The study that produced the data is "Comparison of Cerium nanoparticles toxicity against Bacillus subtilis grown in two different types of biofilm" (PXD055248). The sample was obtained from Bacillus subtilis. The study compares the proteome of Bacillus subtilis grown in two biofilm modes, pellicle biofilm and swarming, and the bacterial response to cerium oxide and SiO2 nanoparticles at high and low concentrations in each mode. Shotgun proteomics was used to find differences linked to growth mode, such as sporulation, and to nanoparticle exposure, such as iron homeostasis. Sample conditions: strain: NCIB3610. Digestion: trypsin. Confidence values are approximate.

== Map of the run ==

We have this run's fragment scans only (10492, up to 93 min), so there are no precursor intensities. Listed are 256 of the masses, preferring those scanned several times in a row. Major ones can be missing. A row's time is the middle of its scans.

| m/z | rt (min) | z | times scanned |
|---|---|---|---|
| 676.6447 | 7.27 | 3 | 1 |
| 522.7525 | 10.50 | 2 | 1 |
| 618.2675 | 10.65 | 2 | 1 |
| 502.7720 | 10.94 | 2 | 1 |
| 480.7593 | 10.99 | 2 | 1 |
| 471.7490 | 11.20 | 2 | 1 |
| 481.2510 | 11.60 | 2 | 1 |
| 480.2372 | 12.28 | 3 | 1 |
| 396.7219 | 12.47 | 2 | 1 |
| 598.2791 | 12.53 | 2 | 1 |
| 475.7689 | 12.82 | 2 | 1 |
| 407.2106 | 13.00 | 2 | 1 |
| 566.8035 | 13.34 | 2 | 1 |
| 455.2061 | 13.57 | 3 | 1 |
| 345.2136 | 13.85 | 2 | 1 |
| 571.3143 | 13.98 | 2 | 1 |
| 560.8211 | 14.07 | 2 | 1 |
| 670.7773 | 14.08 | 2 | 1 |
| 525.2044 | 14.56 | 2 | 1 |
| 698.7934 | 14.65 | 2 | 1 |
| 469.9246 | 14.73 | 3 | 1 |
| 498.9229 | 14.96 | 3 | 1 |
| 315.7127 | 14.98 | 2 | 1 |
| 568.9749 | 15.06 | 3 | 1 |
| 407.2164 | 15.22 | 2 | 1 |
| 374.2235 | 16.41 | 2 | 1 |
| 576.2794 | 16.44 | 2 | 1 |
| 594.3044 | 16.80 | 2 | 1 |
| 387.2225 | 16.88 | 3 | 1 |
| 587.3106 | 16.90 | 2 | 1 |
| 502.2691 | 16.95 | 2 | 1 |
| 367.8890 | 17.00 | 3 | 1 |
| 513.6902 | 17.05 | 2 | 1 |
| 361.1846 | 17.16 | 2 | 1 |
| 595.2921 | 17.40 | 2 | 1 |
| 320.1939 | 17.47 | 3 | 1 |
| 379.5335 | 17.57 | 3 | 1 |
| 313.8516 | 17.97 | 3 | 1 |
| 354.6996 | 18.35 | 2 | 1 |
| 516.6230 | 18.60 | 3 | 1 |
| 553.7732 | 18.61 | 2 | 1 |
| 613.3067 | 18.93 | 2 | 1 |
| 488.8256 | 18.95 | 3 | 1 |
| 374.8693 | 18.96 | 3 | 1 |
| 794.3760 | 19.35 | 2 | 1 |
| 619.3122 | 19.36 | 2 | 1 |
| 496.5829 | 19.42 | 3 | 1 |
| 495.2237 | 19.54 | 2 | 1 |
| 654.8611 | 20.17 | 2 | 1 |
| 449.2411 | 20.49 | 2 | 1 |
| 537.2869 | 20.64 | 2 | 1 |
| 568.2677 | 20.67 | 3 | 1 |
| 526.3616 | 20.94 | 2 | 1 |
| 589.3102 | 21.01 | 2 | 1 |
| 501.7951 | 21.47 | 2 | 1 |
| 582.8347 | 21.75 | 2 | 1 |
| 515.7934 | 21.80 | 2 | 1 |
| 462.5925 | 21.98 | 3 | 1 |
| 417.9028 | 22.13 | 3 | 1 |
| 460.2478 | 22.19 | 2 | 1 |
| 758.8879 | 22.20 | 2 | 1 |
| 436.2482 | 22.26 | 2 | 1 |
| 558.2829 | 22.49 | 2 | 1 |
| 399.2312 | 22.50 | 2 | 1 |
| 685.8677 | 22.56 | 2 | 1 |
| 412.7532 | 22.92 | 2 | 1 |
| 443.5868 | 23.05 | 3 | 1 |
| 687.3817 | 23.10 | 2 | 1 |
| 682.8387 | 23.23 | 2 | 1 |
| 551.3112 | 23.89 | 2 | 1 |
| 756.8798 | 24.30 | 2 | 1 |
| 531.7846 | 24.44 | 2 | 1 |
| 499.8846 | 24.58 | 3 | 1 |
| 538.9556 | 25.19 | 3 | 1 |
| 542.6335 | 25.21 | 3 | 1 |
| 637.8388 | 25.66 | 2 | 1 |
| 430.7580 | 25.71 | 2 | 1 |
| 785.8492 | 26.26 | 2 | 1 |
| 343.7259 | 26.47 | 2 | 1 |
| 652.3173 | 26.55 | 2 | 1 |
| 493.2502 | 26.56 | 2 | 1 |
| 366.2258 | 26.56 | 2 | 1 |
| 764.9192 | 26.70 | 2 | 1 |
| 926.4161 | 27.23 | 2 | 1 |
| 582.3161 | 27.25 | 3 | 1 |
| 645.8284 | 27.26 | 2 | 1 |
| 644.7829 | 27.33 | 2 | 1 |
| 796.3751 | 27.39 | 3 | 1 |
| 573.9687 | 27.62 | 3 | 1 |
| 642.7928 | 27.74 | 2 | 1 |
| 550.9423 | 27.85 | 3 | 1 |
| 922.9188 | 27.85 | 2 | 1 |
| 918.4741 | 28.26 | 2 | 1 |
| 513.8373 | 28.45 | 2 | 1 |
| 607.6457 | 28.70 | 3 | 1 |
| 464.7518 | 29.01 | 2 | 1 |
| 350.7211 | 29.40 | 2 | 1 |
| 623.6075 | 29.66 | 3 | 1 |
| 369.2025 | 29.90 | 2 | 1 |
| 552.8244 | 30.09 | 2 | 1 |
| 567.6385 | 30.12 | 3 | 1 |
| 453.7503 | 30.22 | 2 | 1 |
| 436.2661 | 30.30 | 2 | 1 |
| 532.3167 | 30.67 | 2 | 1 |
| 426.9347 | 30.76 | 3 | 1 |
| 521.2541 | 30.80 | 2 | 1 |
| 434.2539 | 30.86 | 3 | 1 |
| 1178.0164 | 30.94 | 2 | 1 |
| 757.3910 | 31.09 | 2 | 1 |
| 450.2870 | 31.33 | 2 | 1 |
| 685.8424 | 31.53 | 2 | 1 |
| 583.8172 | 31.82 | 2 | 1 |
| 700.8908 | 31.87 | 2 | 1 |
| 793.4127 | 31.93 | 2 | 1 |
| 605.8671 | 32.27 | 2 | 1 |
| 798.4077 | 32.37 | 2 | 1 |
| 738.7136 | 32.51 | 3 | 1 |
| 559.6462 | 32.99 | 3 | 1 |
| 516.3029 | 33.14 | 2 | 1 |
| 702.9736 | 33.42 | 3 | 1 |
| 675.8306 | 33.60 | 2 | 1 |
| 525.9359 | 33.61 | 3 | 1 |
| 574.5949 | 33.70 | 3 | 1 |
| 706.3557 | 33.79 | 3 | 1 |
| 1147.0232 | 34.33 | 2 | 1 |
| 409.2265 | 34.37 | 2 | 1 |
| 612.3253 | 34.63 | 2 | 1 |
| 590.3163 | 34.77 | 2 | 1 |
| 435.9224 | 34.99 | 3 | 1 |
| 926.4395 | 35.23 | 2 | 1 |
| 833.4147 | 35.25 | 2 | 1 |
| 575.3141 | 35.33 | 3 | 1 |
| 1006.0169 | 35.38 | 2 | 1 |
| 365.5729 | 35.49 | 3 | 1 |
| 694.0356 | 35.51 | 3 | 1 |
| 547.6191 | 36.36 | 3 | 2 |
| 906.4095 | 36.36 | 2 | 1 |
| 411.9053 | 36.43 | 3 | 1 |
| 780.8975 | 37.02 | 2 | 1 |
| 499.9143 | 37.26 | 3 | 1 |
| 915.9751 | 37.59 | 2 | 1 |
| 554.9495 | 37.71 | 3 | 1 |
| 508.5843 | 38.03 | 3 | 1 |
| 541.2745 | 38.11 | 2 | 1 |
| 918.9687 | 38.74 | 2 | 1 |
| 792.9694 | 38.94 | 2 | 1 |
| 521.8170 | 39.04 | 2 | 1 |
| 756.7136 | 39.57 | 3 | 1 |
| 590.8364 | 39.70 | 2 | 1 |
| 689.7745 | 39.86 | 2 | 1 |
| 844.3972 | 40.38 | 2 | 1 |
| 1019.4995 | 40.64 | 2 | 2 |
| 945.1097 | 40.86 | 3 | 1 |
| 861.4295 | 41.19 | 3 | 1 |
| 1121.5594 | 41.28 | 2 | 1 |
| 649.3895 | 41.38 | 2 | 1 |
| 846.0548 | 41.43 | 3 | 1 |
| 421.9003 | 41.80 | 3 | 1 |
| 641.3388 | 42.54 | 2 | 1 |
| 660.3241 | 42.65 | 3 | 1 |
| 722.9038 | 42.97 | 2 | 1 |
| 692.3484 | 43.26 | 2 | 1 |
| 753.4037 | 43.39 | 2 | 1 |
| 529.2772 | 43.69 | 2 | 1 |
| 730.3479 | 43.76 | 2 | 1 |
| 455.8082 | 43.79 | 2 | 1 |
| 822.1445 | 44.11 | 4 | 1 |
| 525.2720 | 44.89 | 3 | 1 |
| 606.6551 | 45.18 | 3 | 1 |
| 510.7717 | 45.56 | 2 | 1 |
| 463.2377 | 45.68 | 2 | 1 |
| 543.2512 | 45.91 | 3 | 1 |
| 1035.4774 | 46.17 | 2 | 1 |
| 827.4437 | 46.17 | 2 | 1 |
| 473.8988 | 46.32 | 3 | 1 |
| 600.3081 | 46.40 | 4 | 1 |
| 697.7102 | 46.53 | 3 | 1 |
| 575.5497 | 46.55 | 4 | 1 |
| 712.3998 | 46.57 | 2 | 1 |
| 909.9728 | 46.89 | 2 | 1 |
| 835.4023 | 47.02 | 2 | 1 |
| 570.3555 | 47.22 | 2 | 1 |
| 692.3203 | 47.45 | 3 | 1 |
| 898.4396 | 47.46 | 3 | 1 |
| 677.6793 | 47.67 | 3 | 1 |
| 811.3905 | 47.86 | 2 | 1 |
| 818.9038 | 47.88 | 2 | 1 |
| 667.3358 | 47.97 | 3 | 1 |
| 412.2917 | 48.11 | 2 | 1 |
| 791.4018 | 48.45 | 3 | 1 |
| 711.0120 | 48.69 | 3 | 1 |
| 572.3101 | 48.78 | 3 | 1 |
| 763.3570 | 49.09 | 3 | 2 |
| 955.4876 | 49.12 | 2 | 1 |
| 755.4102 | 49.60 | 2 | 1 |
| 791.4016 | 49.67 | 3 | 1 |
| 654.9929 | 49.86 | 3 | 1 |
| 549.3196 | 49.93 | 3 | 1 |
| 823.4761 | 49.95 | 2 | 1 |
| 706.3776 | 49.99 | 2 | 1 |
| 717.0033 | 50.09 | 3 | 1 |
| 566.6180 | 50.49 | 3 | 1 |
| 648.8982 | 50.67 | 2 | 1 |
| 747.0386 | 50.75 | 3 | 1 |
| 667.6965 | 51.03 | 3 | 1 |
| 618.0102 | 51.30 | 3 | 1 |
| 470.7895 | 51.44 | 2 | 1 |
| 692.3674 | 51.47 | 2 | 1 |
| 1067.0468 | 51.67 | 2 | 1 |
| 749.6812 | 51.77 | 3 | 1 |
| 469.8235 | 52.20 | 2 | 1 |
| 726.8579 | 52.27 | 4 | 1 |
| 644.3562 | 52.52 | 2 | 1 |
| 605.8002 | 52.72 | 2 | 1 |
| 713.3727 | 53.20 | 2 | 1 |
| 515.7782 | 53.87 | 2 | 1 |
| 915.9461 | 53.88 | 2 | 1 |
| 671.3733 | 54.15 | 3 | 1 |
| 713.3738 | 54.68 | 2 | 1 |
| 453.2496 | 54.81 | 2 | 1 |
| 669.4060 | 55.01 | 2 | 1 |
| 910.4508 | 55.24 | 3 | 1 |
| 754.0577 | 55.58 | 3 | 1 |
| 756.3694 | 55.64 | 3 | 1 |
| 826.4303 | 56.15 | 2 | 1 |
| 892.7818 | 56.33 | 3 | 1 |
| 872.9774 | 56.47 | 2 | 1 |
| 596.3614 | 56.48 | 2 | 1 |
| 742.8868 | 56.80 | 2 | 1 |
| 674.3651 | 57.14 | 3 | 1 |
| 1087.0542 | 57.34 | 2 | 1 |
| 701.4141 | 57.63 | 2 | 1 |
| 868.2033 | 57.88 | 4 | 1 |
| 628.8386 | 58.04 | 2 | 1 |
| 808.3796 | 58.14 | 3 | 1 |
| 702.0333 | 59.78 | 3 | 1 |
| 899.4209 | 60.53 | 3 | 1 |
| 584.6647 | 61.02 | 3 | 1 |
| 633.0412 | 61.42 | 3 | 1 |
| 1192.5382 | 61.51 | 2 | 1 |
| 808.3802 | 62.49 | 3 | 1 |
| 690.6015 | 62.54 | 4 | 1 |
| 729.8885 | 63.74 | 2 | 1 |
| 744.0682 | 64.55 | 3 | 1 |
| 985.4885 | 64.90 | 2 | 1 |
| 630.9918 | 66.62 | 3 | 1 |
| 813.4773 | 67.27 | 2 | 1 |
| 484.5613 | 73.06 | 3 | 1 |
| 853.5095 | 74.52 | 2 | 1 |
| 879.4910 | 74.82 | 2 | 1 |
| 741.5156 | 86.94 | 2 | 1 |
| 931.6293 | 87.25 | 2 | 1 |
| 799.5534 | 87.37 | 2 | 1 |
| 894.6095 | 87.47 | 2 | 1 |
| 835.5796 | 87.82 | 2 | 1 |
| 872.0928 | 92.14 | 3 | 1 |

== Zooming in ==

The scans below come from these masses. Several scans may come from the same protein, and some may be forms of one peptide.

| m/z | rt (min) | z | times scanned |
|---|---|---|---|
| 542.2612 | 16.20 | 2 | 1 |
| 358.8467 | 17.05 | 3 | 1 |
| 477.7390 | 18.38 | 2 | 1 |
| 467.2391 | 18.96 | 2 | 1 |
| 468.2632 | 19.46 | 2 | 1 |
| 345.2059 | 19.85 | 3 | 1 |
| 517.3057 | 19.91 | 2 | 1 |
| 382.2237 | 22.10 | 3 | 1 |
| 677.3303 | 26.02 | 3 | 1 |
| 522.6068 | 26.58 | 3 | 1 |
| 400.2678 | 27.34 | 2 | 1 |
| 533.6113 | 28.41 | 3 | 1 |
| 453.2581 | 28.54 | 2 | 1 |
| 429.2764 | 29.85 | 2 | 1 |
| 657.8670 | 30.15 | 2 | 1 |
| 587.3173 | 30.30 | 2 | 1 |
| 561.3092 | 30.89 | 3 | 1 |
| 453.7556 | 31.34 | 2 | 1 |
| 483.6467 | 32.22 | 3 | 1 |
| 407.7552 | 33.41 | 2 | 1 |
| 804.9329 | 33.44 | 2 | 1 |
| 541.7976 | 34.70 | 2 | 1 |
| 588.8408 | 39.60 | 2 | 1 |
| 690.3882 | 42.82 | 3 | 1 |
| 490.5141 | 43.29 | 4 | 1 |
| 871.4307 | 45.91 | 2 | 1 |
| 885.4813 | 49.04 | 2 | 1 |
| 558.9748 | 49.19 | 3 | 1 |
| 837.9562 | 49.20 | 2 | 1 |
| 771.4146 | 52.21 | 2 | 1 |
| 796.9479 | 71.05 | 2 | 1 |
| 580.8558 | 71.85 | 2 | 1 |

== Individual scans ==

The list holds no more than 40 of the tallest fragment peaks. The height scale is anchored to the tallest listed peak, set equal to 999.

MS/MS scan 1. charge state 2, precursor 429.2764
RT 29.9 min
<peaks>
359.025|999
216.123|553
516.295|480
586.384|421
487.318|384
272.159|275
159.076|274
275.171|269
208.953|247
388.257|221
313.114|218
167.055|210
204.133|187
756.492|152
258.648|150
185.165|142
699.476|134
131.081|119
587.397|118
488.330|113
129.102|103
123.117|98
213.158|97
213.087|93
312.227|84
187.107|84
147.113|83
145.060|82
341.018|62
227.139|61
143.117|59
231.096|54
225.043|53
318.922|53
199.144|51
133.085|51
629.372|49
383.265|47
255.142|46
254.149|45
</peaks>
Peptide call: TGLVVLAGK
Reliability: very strong
Interpreted peaks: 129.102 (y1-H2O) | 131.081 (a2) | 147.113 (y1) | 159.076 (b2) | 187.107 (y2-NH3) | 204.133 (y2) | 254.149 (b3-H2O) | 272.159 (b3) | 275.171 (y3) | 312.227 (internal LVV) | 383.265 (internal VVLA) | 388.257 (y4) | 487.318 (y5) | 586.384 (y6) | 699.476 (y7) | 756.492 (y8)

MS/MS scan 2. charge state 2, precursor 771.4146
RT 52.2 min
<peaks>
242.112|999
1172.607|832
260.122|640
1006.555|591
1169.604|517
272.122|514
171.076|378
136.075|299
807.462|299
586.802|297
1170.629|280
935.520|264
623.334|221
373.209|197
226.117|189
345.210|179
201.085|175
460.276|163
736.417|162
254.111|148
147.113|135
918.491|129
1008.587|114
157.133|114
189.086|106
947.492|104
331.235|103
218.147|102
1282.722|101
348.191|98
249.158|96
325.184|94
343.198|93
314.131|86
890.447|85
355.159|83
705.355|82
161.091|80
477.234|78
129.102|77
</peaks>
Peptide call: STALYAQAIYELAK
Reliability: very strong
Interpreted peaks: 129.102 (y1-H2O) | 136.075 (immonium Y) | 147.113 (y1) | 161.091 (a2) | 171.076 (b2-H2O) | 189.086 (b2) | 218.147 (y2) | 242.112 (b3-H2O) | 260.122 (b3) | 331.235 (y3) | 345.210 (a4) | 348.191 (internal ALY) | 373.209 (b4) | 460.276 (y4) | 477.234 (internal AIYE) | 623.334 (y5) | 736.417 (y6) | 807.462 (y7) | 918.491 (y8-NH3) | 935.520 (y8) | 1006.555 (y9) | 1169.604 (y10) | 1282.722 (y11)

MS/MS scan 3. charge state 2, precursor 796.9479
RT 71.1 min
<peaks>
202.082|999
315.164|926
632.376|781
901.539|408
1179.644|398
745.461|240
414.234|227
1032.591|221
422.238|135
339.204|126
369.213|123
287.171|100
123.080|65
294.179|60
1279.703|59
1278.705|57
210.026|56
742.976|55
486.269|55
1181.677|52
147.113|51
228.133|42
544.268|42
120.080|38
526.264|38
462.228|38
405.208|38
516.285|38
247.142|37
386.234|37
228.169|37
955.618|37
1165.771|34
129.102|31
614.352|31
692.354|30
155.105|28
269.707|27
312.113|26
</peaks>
Peptide call: SNLVFMGVLPLQFK
Reliability: very strong
Interpreted peaks: 120.080 (immonium F) | 129.102 (y1-H2O) | 147.113 (y1) | 202.082 (b2) | 228.133 (internal NL) | 247.142 (internal VF) | 287.171 (a3) | 294.179 (y2) | 315.164 (b3) | 339.204 (internal PLQ) | 405.208 (y3-NH3) | 414.234 (b4) | 422.238 (y3) | 486.269 (internal PLQF) | 544.268 (b5-NH3) | 632.376 (y5) | 692.354 (b6) | 745.461 (y6) | 901.539 (y8) | 1032.591 (y9) | 1179.644 (y10) | 1278.705 (y11) | 1279.703 (y11 M+1)

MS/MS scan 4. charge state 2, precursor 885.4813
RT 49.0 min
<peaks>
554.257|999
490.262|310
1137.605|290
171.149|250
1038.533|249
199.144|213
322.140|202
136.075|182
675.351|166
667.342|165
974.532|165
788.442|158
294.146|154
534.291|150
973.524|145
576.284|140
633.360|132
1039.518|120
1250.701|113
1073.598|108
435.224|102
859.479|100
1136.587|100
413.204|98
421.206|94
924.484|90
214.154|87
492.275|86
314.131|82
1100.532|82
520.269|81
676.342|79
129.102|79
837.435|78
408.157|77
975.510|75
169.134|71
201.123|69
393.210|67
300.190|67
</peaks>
Peptide call: VVTGYLVNSGLLPYM(ox)K
Reliability: very strong
Interpreted peaks: 129.102 (y1-H2O) | 136.075 (immonium Y) | 171.149 (a2) | 199.144 (b2) | 201.123 (internal VT) | 294.146 (y2) | 300.190 (b3) | 322.140 (internal TGY) | 393.210 (y3-CH4SO) | 408.157 (internal PYM(ox)) | 421.206 (internal VTGY) | 435.224 (internal TGYL) | 490.262 (y4-CH4SO) | 520.269 (b5) | 554.257 (y4) | 633.360 (b6) | 667.342 (y5) | 924.484 (y8) | 974.532 (y9-CH4SO) | 1038.533 (y9) | 1073.598 (y10-CH4SO) | 1137.605 (y10) | 1250.701 (y11)

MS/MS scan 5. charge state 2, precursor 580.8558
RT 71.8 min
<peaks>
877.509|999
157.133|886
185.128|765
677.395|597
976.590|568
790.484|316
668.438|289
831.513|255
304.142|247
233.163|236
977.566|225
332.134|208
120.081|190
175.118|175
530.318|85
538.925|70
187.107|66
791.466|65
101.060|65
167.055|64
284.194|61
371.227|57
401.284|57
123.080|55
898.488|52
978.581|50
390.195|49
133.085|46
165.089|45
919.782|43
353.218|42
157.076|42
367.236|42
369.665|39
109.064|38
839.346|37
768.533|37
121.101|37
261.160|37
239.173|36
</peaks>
Peptide call: no confident match

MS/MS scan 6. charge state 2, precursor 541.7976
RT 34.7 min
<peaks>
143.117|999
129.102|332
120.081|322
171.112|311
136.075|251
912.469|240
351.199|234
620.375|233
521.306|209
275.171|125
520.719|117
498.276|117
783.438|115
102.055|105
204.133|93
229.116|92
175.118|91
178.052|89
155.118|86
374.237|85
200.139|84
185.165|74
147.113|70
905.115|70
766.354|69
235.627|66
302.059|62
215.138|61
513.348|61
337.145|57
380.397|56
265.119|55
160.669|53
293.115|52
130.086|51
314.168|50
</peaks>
Peptide call: GIEYVFVQK
Reliability: very strong
Interpreted peaks: 102.055 (immonium E) | 120.081 (immonium F) | 129.102 (y1-H2O) | 130.086 (y1-NH3) | 136.075 (immonium Y) | 143.117 (a2) | 147.113 (y1) | 171.112 (b2) | 265.119 (internal EY-CO) | 275.171 (y2) | 293.115 (internal EY) | 374.237 (y3) | 521.306 (y4) | 620.375 (y5) | 783.438 (y6)

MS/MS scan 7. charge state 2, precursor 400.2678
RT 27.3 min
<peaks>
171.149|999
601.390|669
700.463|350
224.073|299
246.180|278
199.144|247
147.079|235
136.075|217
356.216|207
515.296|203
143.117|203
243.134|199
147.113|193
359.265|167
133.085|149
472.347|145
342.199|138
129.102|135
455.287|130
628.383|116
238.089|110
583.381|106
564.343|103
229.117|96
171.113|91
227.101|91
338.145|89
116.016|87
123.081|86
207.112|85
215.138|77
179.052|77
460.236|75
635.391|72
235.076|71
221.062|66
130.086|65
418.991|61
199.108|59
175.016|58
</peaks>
Peptide call: VLDILVK
Reliability: very strong
Interpreted peaks: 129.102 (y1-H2O) | 130.086 (y1-NH3) | 147.113 (y1) | 246.180 (y2) | 359.265 (y3) | 472.347 (y4) | 700.463 (y6)

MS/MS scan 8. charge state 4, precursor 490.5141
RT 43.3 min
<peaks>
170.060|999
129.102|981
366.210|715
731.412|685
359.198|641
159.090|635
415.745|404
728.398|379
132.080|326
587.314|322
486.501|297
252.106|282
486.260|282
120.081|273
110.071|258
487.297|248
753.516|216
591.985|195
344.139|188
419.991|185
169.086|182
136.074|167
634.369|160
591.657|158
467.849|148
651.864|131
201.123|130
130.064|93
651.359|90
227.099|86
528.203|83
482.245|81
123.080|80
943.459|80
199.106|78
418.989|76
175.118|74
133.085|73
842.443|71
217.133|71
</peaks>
Peptide call: WGTAELKDIDVPFKPSR
Reliability: very strong
Interpreted peaks: 120.081 (immonium F) | 159.090 (immonium W) | 175.118 (y1) | 359.198 (y3) | 366.210 (y6++) | 415.745 (y7++) | 486.260 (p-NH3++++) | 487.297 (y4) | 587.314 (y10++) | 591.657 (y16+++) | 634.369 (y5) | 651.359 (y11++) | 651.864 (y11++ M+1) | 731.412 (y6)

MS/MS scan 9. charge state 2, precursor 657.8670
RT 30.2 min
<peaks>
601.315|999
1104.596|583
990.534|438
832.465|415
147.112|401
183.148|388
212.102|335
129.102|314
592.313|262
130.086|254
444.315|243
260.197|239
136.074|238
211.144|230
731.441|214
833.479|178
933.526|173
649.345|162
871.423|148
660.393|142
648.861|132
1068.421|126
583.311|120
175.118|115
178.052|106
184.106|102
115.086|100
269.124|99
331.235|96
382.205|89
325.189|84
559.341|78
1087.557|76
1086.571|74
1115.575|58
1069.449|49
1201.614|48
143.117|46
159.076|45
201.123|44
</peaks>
Peptide call: LPNGTTATDLALK
Reliability: very strong
Interpreted peaks: 129.102 (y1-H2O) | 130.086 (y1-NH3) | 147.112 (y1) | 159.076 (internal GT) | 183.148 (a2) | 184.106 (internal PN-CO) | 211.144 (b2) | 212.102 (internal PN) | 260.197 (y2) | 269.124 (internal PNG) | 325.189 (b3) | 331.235 (y3) | 382.205 (b4) | 444.315 (y4) | 559.341 (y5) | 592.313 (y12-H2O++) | 601.315 (y12++) | 648.861 (p-H2O++) | 649.345 (p-NH3++) | 660.393 (y6) | 731.441 (y7) | 832.465 (y8) | 871.423 (b9) | 933.526 (y9) | 990.534 (y10) | 1086.571 (y11-H2O) | 1087.557 (y11-NH3) | 1104.596 (y11)

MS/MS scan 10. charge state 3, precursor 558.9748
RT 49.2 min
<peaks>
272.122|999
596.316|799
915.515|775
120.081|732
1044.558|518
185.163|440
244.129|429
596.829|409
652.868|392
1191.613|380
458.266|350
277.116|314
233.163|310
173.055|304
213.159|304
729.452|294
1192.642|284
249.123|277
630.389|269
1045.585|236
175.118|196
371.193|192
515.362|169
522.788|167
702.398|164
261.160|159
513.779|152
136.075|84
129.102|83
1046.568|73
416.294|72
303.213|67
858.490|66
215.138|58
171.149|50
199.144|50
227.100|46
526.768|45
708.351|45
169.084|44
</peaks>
Peptide call: DGVVIFEGEVDVLKR
Reliability: very strong
Interpreted peaks: 120.081 (immonium F) | 171.149 (internal VV-CO) | 173.055 (b2) | 175.118 (y1) | 185.163 (internal VI-CO) | 199.144 (internal VV) | 213.159 (internal VI) | 233.163 (internal IF-CO) | 244.129 (a3) | 249.123 (internal FE-CO) | 261.160 (internal IF) | 272.122 (b3) | 277.116 (internal FE) | 303.213 (y2) | 371.193 (b4) | 416.294 (y3) | 458.266 (y8++) | 513.779 (y9-H2O++) | 515.362 (y4) | 522.788 (y9++) | 596.316 (y10++) | 630.389 (y5) | 652.868 (y11++) | 702.398 (y12++) | 729.452 (y6) | 858.490 (y7) | 915.515 (y8) | 1044.558 (y9) | 1191.613 (y10)

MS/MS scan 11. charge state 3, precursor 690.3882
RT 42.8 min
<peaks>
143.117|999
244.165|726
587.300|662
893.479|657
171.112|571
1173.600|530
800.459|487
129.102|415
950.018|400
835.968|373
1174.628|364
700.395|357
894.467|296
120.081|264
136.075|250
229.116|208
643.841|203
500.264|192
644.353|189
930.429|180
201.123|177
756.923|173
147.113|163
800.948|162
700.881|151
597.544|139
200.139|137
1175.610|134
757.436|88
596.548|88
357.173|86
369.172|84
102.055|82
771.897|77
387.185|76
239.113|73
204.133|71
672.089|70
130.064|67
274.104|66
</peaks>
Peptide call: GIIDASLLIPHRPNQAEPK
Reliability: very strong
Interpreted peaks: 102.055 (immonium E) | 129.102 (y1-H2O) | 143.117 (a2) | 147.113 (y1) | 171.112 (b2) | 201.123 (internal SL) | 229.116 (internal ID) | 244.165 (y2) | 274.104 (internal DAS) | 387.185 (internal IDAS) | 587.300 (y10++) | 643.841 (y11++) | 700.395 (y12++) | 756.923 (y13++) | 800.459 (y14++) | 835.968 (y15++) | 893.479 (y16++) | 950.018 (y17++) | 1173.600 (y10)

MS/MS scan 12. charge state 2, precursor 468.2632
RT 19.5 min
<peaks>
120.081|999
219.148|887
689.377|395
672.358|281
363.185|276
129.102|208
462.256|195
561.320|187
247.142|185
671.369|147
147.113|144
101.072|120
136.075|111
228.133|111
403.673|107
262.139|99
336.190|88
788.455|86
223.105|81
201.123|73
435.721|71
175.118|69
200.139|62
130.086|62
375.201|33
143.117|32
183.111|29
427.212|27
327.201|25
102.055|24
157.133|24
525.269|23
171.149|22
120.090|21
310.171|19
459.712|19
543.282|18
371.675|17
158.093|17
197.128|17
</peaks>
Peptide call: FVQVVTDK
Reliability: very strong
Interpreted peaks: 101.072 (immonium Q) | 120.081 (immonium F) | 129.102 (y1-H2O) | 130.086 (y1-NH3) | 147.113 (y1) | 183.111 (internal VT-H2O) | 200.139 (internal VQ-CO) | 201.123 (internal VT) | 219.148 (a2) | 228.133 (internal VQ) | 247.142 (b2) | 262.139 (y2) | 327.201 (internal VQV) | 336.190 (y6-H2O++) | 363.185 (y3) | 375.201 (b3) | 462.256 (y4) | 561.320 (y5) | 671.369 (y6-H2O) | 672.358 (y6-NH3) | 689.377 (y6) | 788.455 (y7)

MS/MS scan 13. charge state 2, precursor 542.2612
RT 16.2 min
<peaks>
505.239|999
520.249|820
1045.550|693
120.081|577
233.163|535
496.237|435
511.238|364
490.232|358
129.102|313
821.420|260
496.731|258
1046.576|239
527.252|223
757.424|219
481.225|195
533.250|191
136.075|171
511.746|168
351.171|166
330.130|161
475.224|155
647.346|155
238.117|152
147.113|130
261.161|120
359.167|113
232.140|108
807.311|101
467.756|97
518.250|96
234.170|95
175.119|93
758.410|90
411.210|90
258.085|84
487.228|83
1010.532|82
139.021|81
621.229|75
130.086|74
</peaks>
Peptide call: unknown

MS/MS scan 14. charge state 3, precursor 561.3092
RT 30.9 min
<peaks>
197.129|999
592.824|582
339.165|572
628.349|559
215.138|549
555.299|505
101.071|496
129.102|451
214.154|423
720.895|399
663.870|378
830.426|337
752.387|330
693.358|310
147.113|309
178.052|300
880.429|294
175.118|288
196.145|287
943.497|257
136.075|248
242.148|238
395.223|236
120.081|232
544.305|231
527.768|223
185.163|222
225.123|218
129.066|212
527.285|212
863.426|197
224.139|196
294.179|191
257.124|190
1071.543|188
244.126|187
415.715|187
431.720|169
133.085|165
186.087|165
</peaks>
Peptide call: unidentified

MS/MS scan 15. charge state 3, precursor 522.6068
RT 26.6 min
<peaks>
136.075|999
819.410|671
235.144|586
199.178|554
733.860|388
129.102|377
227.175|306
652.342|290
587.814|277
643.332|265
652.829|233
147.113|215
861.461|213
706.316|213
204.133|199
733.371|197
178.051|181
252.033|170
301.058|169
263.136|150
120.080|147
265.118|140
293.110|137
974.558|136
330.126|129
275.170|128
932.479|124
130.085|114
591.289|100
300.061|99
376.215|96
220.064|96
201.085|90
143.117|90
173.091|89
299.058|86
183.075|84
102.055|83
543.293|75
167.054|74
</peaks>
Peptide call: VYEAEIKDELTAGK
Reliability: very strong
Interpreted peaks: 102.055 (immonium E) | 129.102 (y1-H2O) | 130.085 (y1-NH3) | 136.075 (immonium Y) | 147.113 (y1) | 173.091 (internal TA) | 183.075 (internal EA-H2O) | 201.085 (internal EA) | 204.133 (y2) | 235.144 (a2) | 263.136 (b2) | 265.118 (internal YE-CO) | 275.170 (y3) | 293.110 (internal YE) | 330.126 (internal EAE) | 376.215 (y4) | 543.293 (y10-H2O++) | 587.814 (y11++) | 643.332 (y12-H2O++) | 652.342 (y12++) | 733.371 (y7) | 733.860 (y13++) | 861.461 (y8) | 974.558 (y9)

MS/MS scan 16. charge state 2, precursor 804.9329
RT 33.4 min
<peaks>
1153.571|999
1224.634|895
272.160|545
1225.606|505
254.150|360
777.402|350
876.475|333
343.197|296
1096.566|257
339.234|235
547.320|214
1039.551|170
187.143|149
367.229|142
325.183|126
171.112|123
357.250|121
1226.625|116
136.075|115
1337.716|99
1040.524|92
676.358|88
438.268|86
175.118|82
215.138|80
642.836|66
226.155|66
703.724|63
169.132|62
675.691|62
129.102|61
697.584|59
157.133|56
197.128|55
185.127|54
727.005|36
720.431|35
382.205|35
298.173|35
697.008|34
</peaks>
Peptide call: IGTIAGGYVTEGTITR
Reliability: very strong
Interpreted peaks: 136.075 (immonium Y) | 157.133 (internal IA-CO) | 171.112 (b2) | 175.118 (y1) | 185.127 (internal IA) | 187.143 (internal TI-CO) | 197.128 (internal TI-H2O) | 215.138 (internal TI) | 254.150 (b3-H2O) | 272.160 (b3) | 343.197 (internal GTIA) | 367.229 (b4-H2O) | 438.268 (b5-H2O) | 547.320 (y5) | 676.358 (y6) | 777.402 (y7) | 876.475 (y8) | 1039.551 (y9) | 1096.566 (y10) | 1153.571 (y11) | 1224.634 (y12) | 1337.716 (y13)

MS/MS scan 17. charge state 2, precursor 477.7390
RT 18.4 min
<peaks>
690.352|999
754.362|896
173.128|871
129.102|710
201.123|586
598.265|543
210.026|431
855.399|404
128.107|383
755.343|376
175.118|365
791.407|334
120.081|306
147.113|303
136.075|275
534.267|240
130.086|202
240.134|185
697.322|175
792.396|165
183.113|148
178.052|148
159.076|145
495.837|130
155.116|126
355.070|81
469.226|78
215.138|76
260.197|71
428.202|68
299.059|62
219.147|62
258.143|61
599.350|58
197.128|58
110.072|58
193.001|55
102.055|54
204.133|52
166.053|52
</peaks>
Peptide call: no confident match

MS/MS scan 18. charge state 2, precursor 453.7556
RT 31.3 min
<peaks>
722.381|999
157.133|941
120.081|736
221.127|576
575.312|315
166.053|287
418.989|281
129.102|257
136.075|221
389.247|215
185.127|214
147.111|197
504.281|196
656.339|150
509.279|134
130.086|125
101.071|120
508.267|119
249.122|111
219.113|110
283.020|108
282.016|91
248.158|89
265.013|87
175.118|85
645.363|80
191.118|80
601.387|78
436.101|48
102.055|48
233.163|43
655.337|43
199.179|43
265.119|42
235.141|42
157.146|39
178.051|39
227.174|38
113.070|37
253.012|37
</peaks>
Peptide call: AIFADTLR
Reliability: very strong
Interpreted peaks: 120.081 (immonium F) | 157.133 (a2) | 175.118 (y1) | 185.127 (b2) | 191.118 (internal FA-CO) | 219.113 (internal FA) | 389.247 (y3) | 504.281 (y4) | 575.312 (y5) | 722.381 (y6)

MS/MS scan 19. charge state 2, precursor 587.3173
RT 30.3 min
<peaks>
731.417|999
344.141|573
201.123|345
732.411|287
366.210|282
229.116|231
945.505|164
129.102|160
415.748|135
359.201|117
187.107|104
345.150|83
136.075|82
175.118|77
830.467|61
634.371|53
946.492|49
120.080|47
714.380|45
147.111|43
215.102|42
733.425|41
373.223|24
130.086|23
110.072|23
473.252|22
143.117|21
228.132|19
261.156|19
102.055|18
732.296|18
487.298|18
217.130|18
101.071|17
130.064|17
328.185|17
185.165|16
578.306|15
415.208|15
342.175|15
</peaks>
Against scan 8, the neutral mass is about 785.41 Da lighter. Shared peaks include that scan's y1, y3, y4, y5, y6, y6++ and y7++.
Peptide call: DIDVPFKPSR
Reliability: very strong
Interpreted peaks: 120.080 (immonium F) | 175.118 (y1) | 187.107 (internal DV-CO) | 201.123 (a2) | 215.102 (internal DV) | 229.116 (b2) | 328.185 (internal IDV) | 342.175 (y3-NH3) | 344.141 (b3) | 359.201 (y3) | 366.210 (y6++) | 373.223 (internal PFK) | 415.748 (y7++) | 473.252 (y8++) | 487.298 (y4) | 578.306 (p-H2O++) | 634.371 (y5) | 714.380 (y6-NH3) | 731.417 (y6) | 830.467 (y7) | 945.505 (y8)

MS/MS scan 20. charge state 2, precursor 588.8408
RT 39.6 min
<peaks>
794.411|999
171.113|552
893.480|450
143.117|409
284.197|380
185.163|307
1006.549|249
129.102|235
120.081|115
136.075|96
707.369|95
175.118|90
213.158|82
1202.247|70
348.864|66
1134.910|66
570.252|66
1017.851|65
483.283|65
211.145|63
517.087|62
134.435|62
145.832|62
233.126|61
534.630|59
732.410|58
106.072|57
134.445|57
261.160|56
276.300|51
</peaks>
Peptide call: AVLVSFQSGLR
Reliability: strong
Interpreted peaks: 120.081 (immonium F) | 143.117 (a2) | 171.113 (b2) | 175.118 (y1) | 185.163 (internal VL-CO) | 213.158 (internal VL) | 284.197 (b3) | 794.411 (y7) | 893.480 (y8)

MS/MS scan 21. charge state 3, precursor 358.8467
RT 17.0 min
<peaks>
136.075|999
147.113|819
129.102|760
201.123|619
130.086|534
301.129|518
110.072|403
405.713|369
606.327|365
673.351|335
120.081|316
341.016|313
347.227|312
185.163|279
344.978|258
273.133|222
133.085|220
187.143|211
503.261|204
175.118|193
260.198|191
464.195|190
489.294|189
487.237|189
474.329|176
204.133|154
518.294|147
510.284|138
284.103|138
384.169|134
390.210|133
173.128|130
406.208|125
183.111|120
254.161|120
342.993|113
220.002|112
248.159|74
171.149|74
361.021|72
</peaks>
Peptide call: TYHYYSLK
Reliability: very strong
Interpreted peaks: 110.072 (immonium H) | 129.102 (y1-H2O) | 130.086 (y1-NH3) | 136.075 (immonium Y) | 147.113 (y1) | 173.128 (internal SL-CO) | 183.111 (internal SL-H2O) | 201.123 (internal SL) | 260.198 (y2) | 273.133 (internal YH-CO) | 301.129 (internal YH) | 347.227 (y3) | 384.169 (b3-H2O) | 405.713 (y6++) | 487.237 (y7++) | 510.284 (y4) | 673.351 (y5)

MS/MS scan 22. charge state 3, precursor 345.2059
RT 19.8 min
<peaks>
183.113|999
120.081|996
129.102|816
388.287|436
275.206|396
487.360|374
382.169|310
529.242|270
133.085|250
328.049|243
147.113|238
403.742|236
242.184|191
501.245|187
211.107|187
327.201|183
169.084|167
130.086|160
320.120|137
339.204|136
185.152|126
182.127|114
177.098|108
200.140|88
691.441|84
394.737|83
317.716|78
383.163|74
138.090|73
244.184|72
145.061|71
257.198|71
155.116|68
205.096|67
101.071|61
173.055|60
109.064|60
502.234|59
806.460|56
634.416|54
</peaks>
Peptide call: QVDGFVIKK
Reliability: very strong
Interpreted peaks: 101.071 (a1) | 120.081 (immonium F) | 129.102 (y1-H2O) | 130.086 (y1-NH3) | 145.061 (internal DG-CO) | 147.113 (y1) | 173.055 (internal DG) | 200.140 (a2) | 205.096 (internal GF) | 211.107 (b2-NH3) | 242.184 (internal IK) | 244.184 (y4++) | 257.198 (y2-H2O) | 275.206 (y2) | 317.716 (y5++) | 320.120 (internal DGF) | 339.204 (p-H2O+++) | 382.169 (b4-H2O) | 383.163 (b4-NH3) | 388.287 (y3) | 394.737 (y7-H2O++) | 403.742 (y7++) | 487.360 (y4) | 529.242 (b5-H2O) | 634.416 (y5) | 691.441 (y6) | 806.460 (y7)

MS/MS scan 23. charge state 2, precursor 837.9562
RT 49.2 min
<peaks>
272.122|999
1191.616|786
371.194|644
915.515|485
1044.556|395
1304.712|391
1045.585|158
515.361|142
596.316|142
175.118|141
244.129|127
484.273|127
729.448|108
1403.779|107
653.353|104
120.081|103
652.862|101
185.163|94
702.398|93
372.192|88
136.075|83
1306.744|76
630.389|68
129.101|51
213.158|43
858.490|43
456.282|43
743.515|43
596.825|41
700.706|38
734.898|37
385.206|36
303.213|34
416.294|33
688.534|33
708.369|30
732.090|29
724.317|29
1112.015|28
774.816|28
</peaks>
The same neutral mass as scan 10, in a different charge state and at about the same time. Recurring here: that scan's y6, y7, y8, y9, y10, y10++, y11++ and y12++.
Peptide call: DGVVIFEGEVDVLKR
Reliability: very strong
Interpreted peaks: 120.081 (immonium F) | 175.118 (y1) | 185.163 (internal VI-CO) | 213.158 (internal VI) | 244.129 (a3) | 272.122 (b3) | 303.213 (y2) | 371.194 (b4) | 416.294 (y3) | 456.282 (a5) | 484.273 (b5) | 515.361 (y4) | 596.316 (y10++) | 630.389 (y5) | 652.862 (y11++) | 702.398 (y12++) | 729.448 (y6) | 858.490 (y7) | 915.515 (y8) | 1044.556 (y9) | 1191.616 (y10) | 1304.712 (y11) | 1403.779 (y12)

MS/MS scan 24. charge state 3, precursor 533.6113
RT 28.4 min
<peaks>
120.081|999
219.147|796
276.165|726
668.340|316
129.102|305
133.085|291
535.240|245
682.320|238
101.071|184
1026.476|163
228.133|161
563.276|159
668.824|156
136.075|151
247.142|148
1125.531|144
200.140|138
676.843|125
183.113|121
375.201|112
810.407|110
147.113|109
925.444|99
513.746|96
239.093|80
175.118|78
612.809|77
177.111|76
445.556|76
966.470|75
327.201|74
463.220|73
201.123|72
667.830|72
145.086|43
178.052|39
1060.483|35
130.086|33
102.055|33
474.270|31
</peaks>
Relative to scan 12, the neutral mass is about 663.30 Da heavier. The peaks in common include that scan's b2 and b3. Moved by the same mass: that scan's y1 to 810.407 (y7 here), y2 to 925.444 (y8 here), y3 to 1026.476 (y9 here).
Peptide call: FVQVVTDKFSGDTR
Reliability: very strong
Interpreted peaks: 101.071 (immonium Q) | 120.081 (immonium F) | 175.118 (y1) | 183.113 (internal VT-H2O) | 200.140 (internal VQ-CO) | 201.123 (internal VT) | 219.147 (a2) | 228.133 (internal VQ) | 247.142 (b2) | 276.165 (y2) | 327.201 (internal VQV) | 375.201 (b3) | 463.220 (y8++) | 474.270 (b4) | 513.746 (y9++) | 535.240 (y5) | 563.276 (y10++) | 612.809 (y11++) | 667.830 (y12-H2O++) | 668.340 (y12-NH3++) | 676.843 (y12++) | 682.320 (y6) | 810.407 (y7) | 925.444 (y8) | 1026.476 (y9) | 1125.531 (y10)

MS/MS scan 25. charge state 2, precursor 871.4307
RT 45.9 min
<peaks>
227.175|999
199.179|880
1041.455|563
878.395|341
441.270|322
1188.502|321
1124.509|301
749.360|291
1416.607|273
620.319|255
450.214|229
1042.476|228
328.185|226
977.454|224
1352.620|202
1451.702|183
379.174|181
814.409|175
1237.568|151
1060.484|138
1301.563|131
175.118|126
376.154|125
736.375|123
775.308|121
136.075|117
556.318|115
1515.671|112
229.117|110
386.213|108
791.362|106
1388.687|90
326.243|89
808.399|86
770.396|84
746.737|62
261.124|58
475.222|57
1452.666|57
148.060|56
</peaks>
Peptide call: LIVDLM(ox)YEEGLAGM(ox)R
Reliability: very strong
Interpreted peaks: 136.075 (immonium Y) | 175.118 (y1) | 199.179 (a2) | 227.175 (b2) | 229.117 (internal DL) | 261.124 (internal LM(ox)) | 326.243 (b3) | 328.185 (internal IVD) | 376.154 (internal DLM(ox)) | 379.174 (y3) | 386.213 (y4-CH4SO) | 441.270 (b4) | 450.214 (y4) | 475.222 (internal VDLM(ox)) | 556.318 (y6-CH4SO) | 620.319 (y6) | 749.360 (y7) | 878.395 (y8) | 1041.455 (y9) | 1188.502 (y10) | 1352.620 (y12-CH4SO) | 1416.607 (y12) | 1515.671 (y13)

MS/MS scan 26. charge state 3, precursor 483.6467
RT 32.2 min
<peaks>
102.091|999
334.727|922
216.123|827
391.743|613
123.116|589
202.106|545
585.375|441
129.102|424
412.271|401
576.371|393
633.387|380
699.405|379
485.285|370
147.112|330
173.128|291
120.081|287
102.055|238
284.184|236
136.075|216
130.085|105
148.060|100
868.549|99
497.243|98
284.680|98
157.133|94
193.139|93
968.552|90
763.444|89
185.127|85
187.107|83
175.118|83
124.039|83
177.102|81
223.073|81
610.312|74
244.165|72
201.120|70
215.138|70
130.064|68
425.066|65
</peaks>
Peptide call: no confident match

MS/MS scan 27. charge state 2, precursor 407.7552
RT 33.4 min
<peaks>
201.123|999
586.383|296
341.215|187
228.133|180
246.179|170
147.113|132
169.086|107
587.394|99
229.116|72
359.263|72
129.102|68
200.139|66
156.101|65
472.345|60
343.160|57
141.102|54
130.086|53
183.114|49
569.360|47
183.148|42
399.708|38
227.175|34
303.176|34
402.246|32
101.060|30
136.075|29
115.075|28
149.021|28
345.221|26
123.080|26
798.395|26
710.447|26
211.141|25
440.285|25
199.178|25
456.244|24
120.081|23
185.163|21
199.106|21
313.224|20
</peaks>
Peptide call: DINLIVK
Reliability: very strong
Interpreted peaks: 129.102 (y1-H2O) | 130.086 (y1-NH3) | 147.113 (y1) | 199.178 (internal LI-CO) | 200.139 (internal IN-CO) | 201.123 (a2) | 227.175 (internal LI) | 228.133 (internal IN) | 229.116 (b2) | 246.179 (y2) | 341.215 (internal INL) | 343.160 (b3) | 359.263 (y3) | 440.285 (internal NLIV) | 456.244 (b4) | 472.345 (y4) | 569.360 (y5-NH3) | 586.383 (y5)

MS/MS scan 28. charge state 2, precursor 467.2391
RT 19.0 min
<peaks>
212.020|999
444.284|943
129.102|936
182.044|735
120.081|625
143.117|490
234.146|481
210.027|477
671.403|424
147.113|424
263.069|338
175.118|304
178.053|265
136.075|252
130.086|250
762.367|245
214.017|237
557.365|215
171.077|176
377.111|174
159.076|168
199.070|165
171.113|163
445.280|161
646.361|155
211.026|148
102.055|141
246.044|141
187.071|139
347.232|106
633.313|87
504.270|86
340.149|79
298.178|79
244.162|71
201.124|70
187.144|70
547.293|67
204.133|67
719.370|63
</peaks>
Peptide call: DM(ox)NLPLSK
Reliability: very strong
Interpreted peaks: 129.102 (y1-H2O) | 130.086 (y1-NH3) | 147.113 (y1) | 199.070 (b2-CH4SO) | 234.146 (y2) | 263.069 (b2) | 298.178 (internal PLS) | 347.232 (y3) | 377.111 (b3) | 444.284 (y4) | 557.365 (y5) | 671.403 (y6)

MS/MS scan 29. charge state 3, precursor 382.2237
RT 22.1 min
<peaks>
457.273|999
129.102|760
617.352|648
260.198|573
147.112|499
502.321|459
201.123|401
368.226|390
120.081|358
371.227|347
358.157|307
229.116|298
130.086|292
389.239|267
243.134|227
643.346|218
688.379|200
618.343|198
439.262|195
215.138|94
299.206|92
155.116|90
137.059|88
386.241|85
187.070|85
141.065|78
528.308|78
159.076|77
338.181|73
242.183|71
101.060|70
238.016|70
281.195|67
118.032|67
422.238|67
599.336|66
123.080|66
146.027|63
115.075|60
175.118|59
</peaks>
Peptide call: not identified

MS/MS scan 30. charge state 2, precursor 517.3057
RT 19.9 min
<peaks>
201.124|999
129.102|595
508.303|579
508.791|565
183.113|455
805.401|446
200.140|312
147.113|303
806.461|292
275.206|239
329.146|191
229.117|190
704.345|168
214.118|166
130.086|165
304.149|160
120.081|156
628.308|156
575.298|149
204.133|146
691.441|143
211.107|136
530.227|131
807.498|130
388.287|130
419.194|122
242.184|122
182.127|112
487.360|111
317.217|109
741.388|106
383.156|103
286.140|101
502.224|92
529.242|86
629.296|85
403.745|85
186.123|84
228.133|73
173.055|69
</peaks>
Same neutral mass as scan 22, in a different charge state and at about the same time. Recurring here: scan 22's y1, y2, y3, y4, y6, y7 and y7++.
Peptide call: QVDGFVIKK
Reliability: very strong
Interpreted peaks: 120.081 (immonium F) | 129.102 (y1-H2O) | 130.086 (y1-NH3) | 147.113 (y1) | 173.055 (internal DG) | 200.140 (a2) | 211.107 (b2-NH3) | 228.133 (b2) | 242.184 (internal IK) | 275.206 (y2) | 383.156 (b4-NH3) | 388.287 (y3) | 403.745 (y7++) | 487.360 (y4) | 508.303 (p-H2O++) | 508.791 (p-NH3++) | 529.242 (b5-H2O) | 530.227 (b5-NH3) | 628.308 (b6-H2O) | 629.296 (b6-NH3) | 691.441 (y6) | 741.388 (b7-H2O) | 806.461 (y7)

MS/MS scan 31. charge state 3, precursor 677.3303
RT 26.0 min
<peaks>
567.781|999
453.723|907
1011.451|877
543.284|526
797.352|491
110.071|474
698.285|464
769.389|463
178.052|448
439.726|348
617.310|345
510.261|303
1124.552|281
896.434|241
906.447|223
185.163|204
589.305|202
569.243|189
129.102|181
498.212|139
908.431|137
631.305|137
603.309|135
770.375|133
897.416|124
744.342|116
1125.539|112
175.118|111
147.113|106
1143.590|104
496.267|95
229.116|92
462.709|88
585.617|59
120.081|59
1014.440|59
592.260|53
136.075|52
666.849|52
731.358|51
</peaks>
Peptide call: LTGRDPEHIDVVEAYC(cam)R
Reliability: very strong
Interpreted peaks: 110.071 (immonium H) | 136.075 (immonium Y) | 175.118 (y1) | 229.116 (internal ID) | 453.723 (b8++) | 498.212 (y3) | 510.261 (b9++) | 543.284 (b5) | 567.781 (b10++) | 569.243 (y4) | 617.310 (b11++) | 631.305 (y10++) | 666.849 (b12++) | 698.285 (y5) | 731.358 (b13++) | 744.342 (y12++) | 769.389 (b7) | 797.352 (y6) | 896.434 (y7) | 906.447 (b8) | 908.431 (y15++) | 1011.451 (y8) | 1124.552 (y9)

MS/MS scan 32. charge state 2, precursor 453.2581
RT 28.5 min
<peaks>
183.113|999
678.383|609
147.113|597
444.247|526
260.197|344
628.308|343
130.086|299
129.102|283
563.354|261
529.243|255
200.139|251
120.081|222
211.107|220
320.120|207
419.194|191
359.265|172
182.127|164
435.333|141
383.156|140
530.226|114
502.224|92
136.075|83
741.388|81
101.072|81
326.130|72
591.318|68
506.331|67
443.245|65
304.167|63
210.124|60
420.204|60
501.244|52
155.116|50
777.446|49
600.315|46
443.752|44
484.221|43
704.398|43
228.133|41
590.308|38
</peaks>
Relative to scan 22, the neutral mass is about 128.09 Da lighter. Shared peaks include that scan's y1. Shifted by that mass: scan 22's y3 to 260.197 (y2 here), y4 to 359.265 (y3 here), y5 to 506.331 (y4 here), y6 to 563.354 (y5 here).
Peptide call: QVDGFVIK
Reliability: very strong
Interpreted peaks: 101.072 (a1) | 120.081 (immonium F) | 129.102 (y1-H2O) | 130.086 (y1-NH3) | 147.113 (y1) | 200.139 (a2) | 210.124 (b2-H2O) | 211.107 (b2-NH3) | 228.133 (b2) | 260.197 (y2) | 304.167 (internal GFV) | 326.130 (b3-NH3) | 359.265 (y3) | 383.156 (b4-NH3) | 419.194 (internal VDGF) | 444.247 (p-H2O++) | 506.331 (y4) | 529.243 (b5-H2O) | 530.226 (b5-NH3) | 563.354 (y5) | 628.308 (b6-H2O) | 678.383 (y6) | 741.388 (b7-H2O) | 777.446 (y7)

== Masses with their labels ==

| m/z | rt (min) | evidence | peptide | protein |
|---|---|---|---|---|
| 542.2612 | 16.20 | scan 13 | unknown | - |
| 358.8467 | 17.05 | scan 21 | TYHYYSLK | citB |
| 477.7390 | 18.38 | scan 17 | unknown | - |
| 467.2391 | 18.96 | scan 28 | DM(ox)NLPLSK | ytjP |
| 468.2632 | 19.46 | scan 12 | FVQVVTDK | ytjP |
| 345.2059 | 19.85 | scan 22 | QVDGFVIKK | citB |
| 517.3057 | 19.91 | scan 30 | QVDGFVIKK | citB |
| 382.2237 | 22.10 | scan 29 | unknown | - |
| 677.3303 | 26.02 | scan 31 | LTGRDPEHIDVVEAYC(cam)R | citB |
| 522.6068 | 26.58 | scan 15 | VYEAEIKDELTAGK | ilvC |
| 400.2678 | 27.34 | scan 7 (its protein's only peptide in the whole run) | VLDILVK | yjgD (rests on one peptide) |
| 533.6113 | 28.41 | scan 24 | FVQVVTDKFSGDTR | ytjP |
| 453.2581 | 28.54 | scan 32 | QVDGFVIK | citB |
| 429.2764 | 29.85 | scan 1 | TGLVVLAGK | citB |
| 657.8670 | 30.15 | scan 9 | LPNGTTATDLALK | citB |
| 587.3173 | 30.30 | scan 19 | DIDVPFKPSR | citB |
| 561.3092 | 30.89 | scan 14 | unknown | - |
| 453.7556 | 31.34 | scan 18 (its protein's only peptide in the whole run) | AIFADTLR | iscS1 (rests on one peptide) |
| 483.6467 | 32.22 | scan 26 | unknown | - |
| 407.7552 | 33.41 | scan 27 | DINLIVK | infB |
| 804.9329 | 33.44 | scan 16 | IGTIAGGYVTEGTITR | infB |
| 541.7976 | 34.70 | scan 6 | GIEYVFVQK | glyS |
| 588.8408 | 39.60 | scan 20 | AVLVSFQSGLR | ytjP |
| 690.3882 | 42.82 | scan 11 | GIIDASLLIPHRPNQAEPK | ytjP |
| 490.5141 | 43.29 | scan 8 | WGTAELKDIDVPFKPSR | citB |
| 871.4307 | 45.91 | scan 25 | LIVDLM(ox)YEEGLAGM(ox)R | ilvC |
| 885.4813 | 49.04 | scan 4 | VVTGYLVNSGLLPYM(ox)K | citB |
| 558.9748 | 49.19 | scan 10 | DGVVIFEGEVDVLKR | infB |
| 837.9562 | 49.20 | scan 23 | DGVVIFEGEVDVLKR | infB |
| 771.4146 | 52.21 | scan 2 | STALYAQAIYELAK | ytjP |
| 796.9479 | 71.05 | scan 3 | SNLVFMGVLPLQFK | citB |
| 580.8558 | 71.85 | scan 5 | unknown | - |

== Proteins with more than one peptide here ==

- Scans 1, 3, 4, 8, 9, 19, 21, 22, 30, 31 and 32: 10 peptides of Aconitate hydratase A (citB, P09339). These scans cover residues 25-32, 59-67, 76-92, 265-277, 336-352, 490-505, 778-786 and 820-833 of its 909 residues.
- Scans 2, 11, 12, 20, 24 and 28: 6 peptides of Putative dipeptidase YtjP (ytjP, O34944). These scans cover residues 133-140, 185-214, 298-311 and 450-463 of its 463 residues.
- Scans 10, 16, 23 and 27: 3 peptides of Translation initiation factor IF-2 (infB, P17889). These scans cover residues 516-522, 637-652 and 661-675 of its 716 residues.
- Scans 15 and 25: 2 peptides of Ketol-acid reductoisomerase (NADP(+)) (ilvC, P37253). These scans cover residues 88-101 and 233-247 of its 342 residues.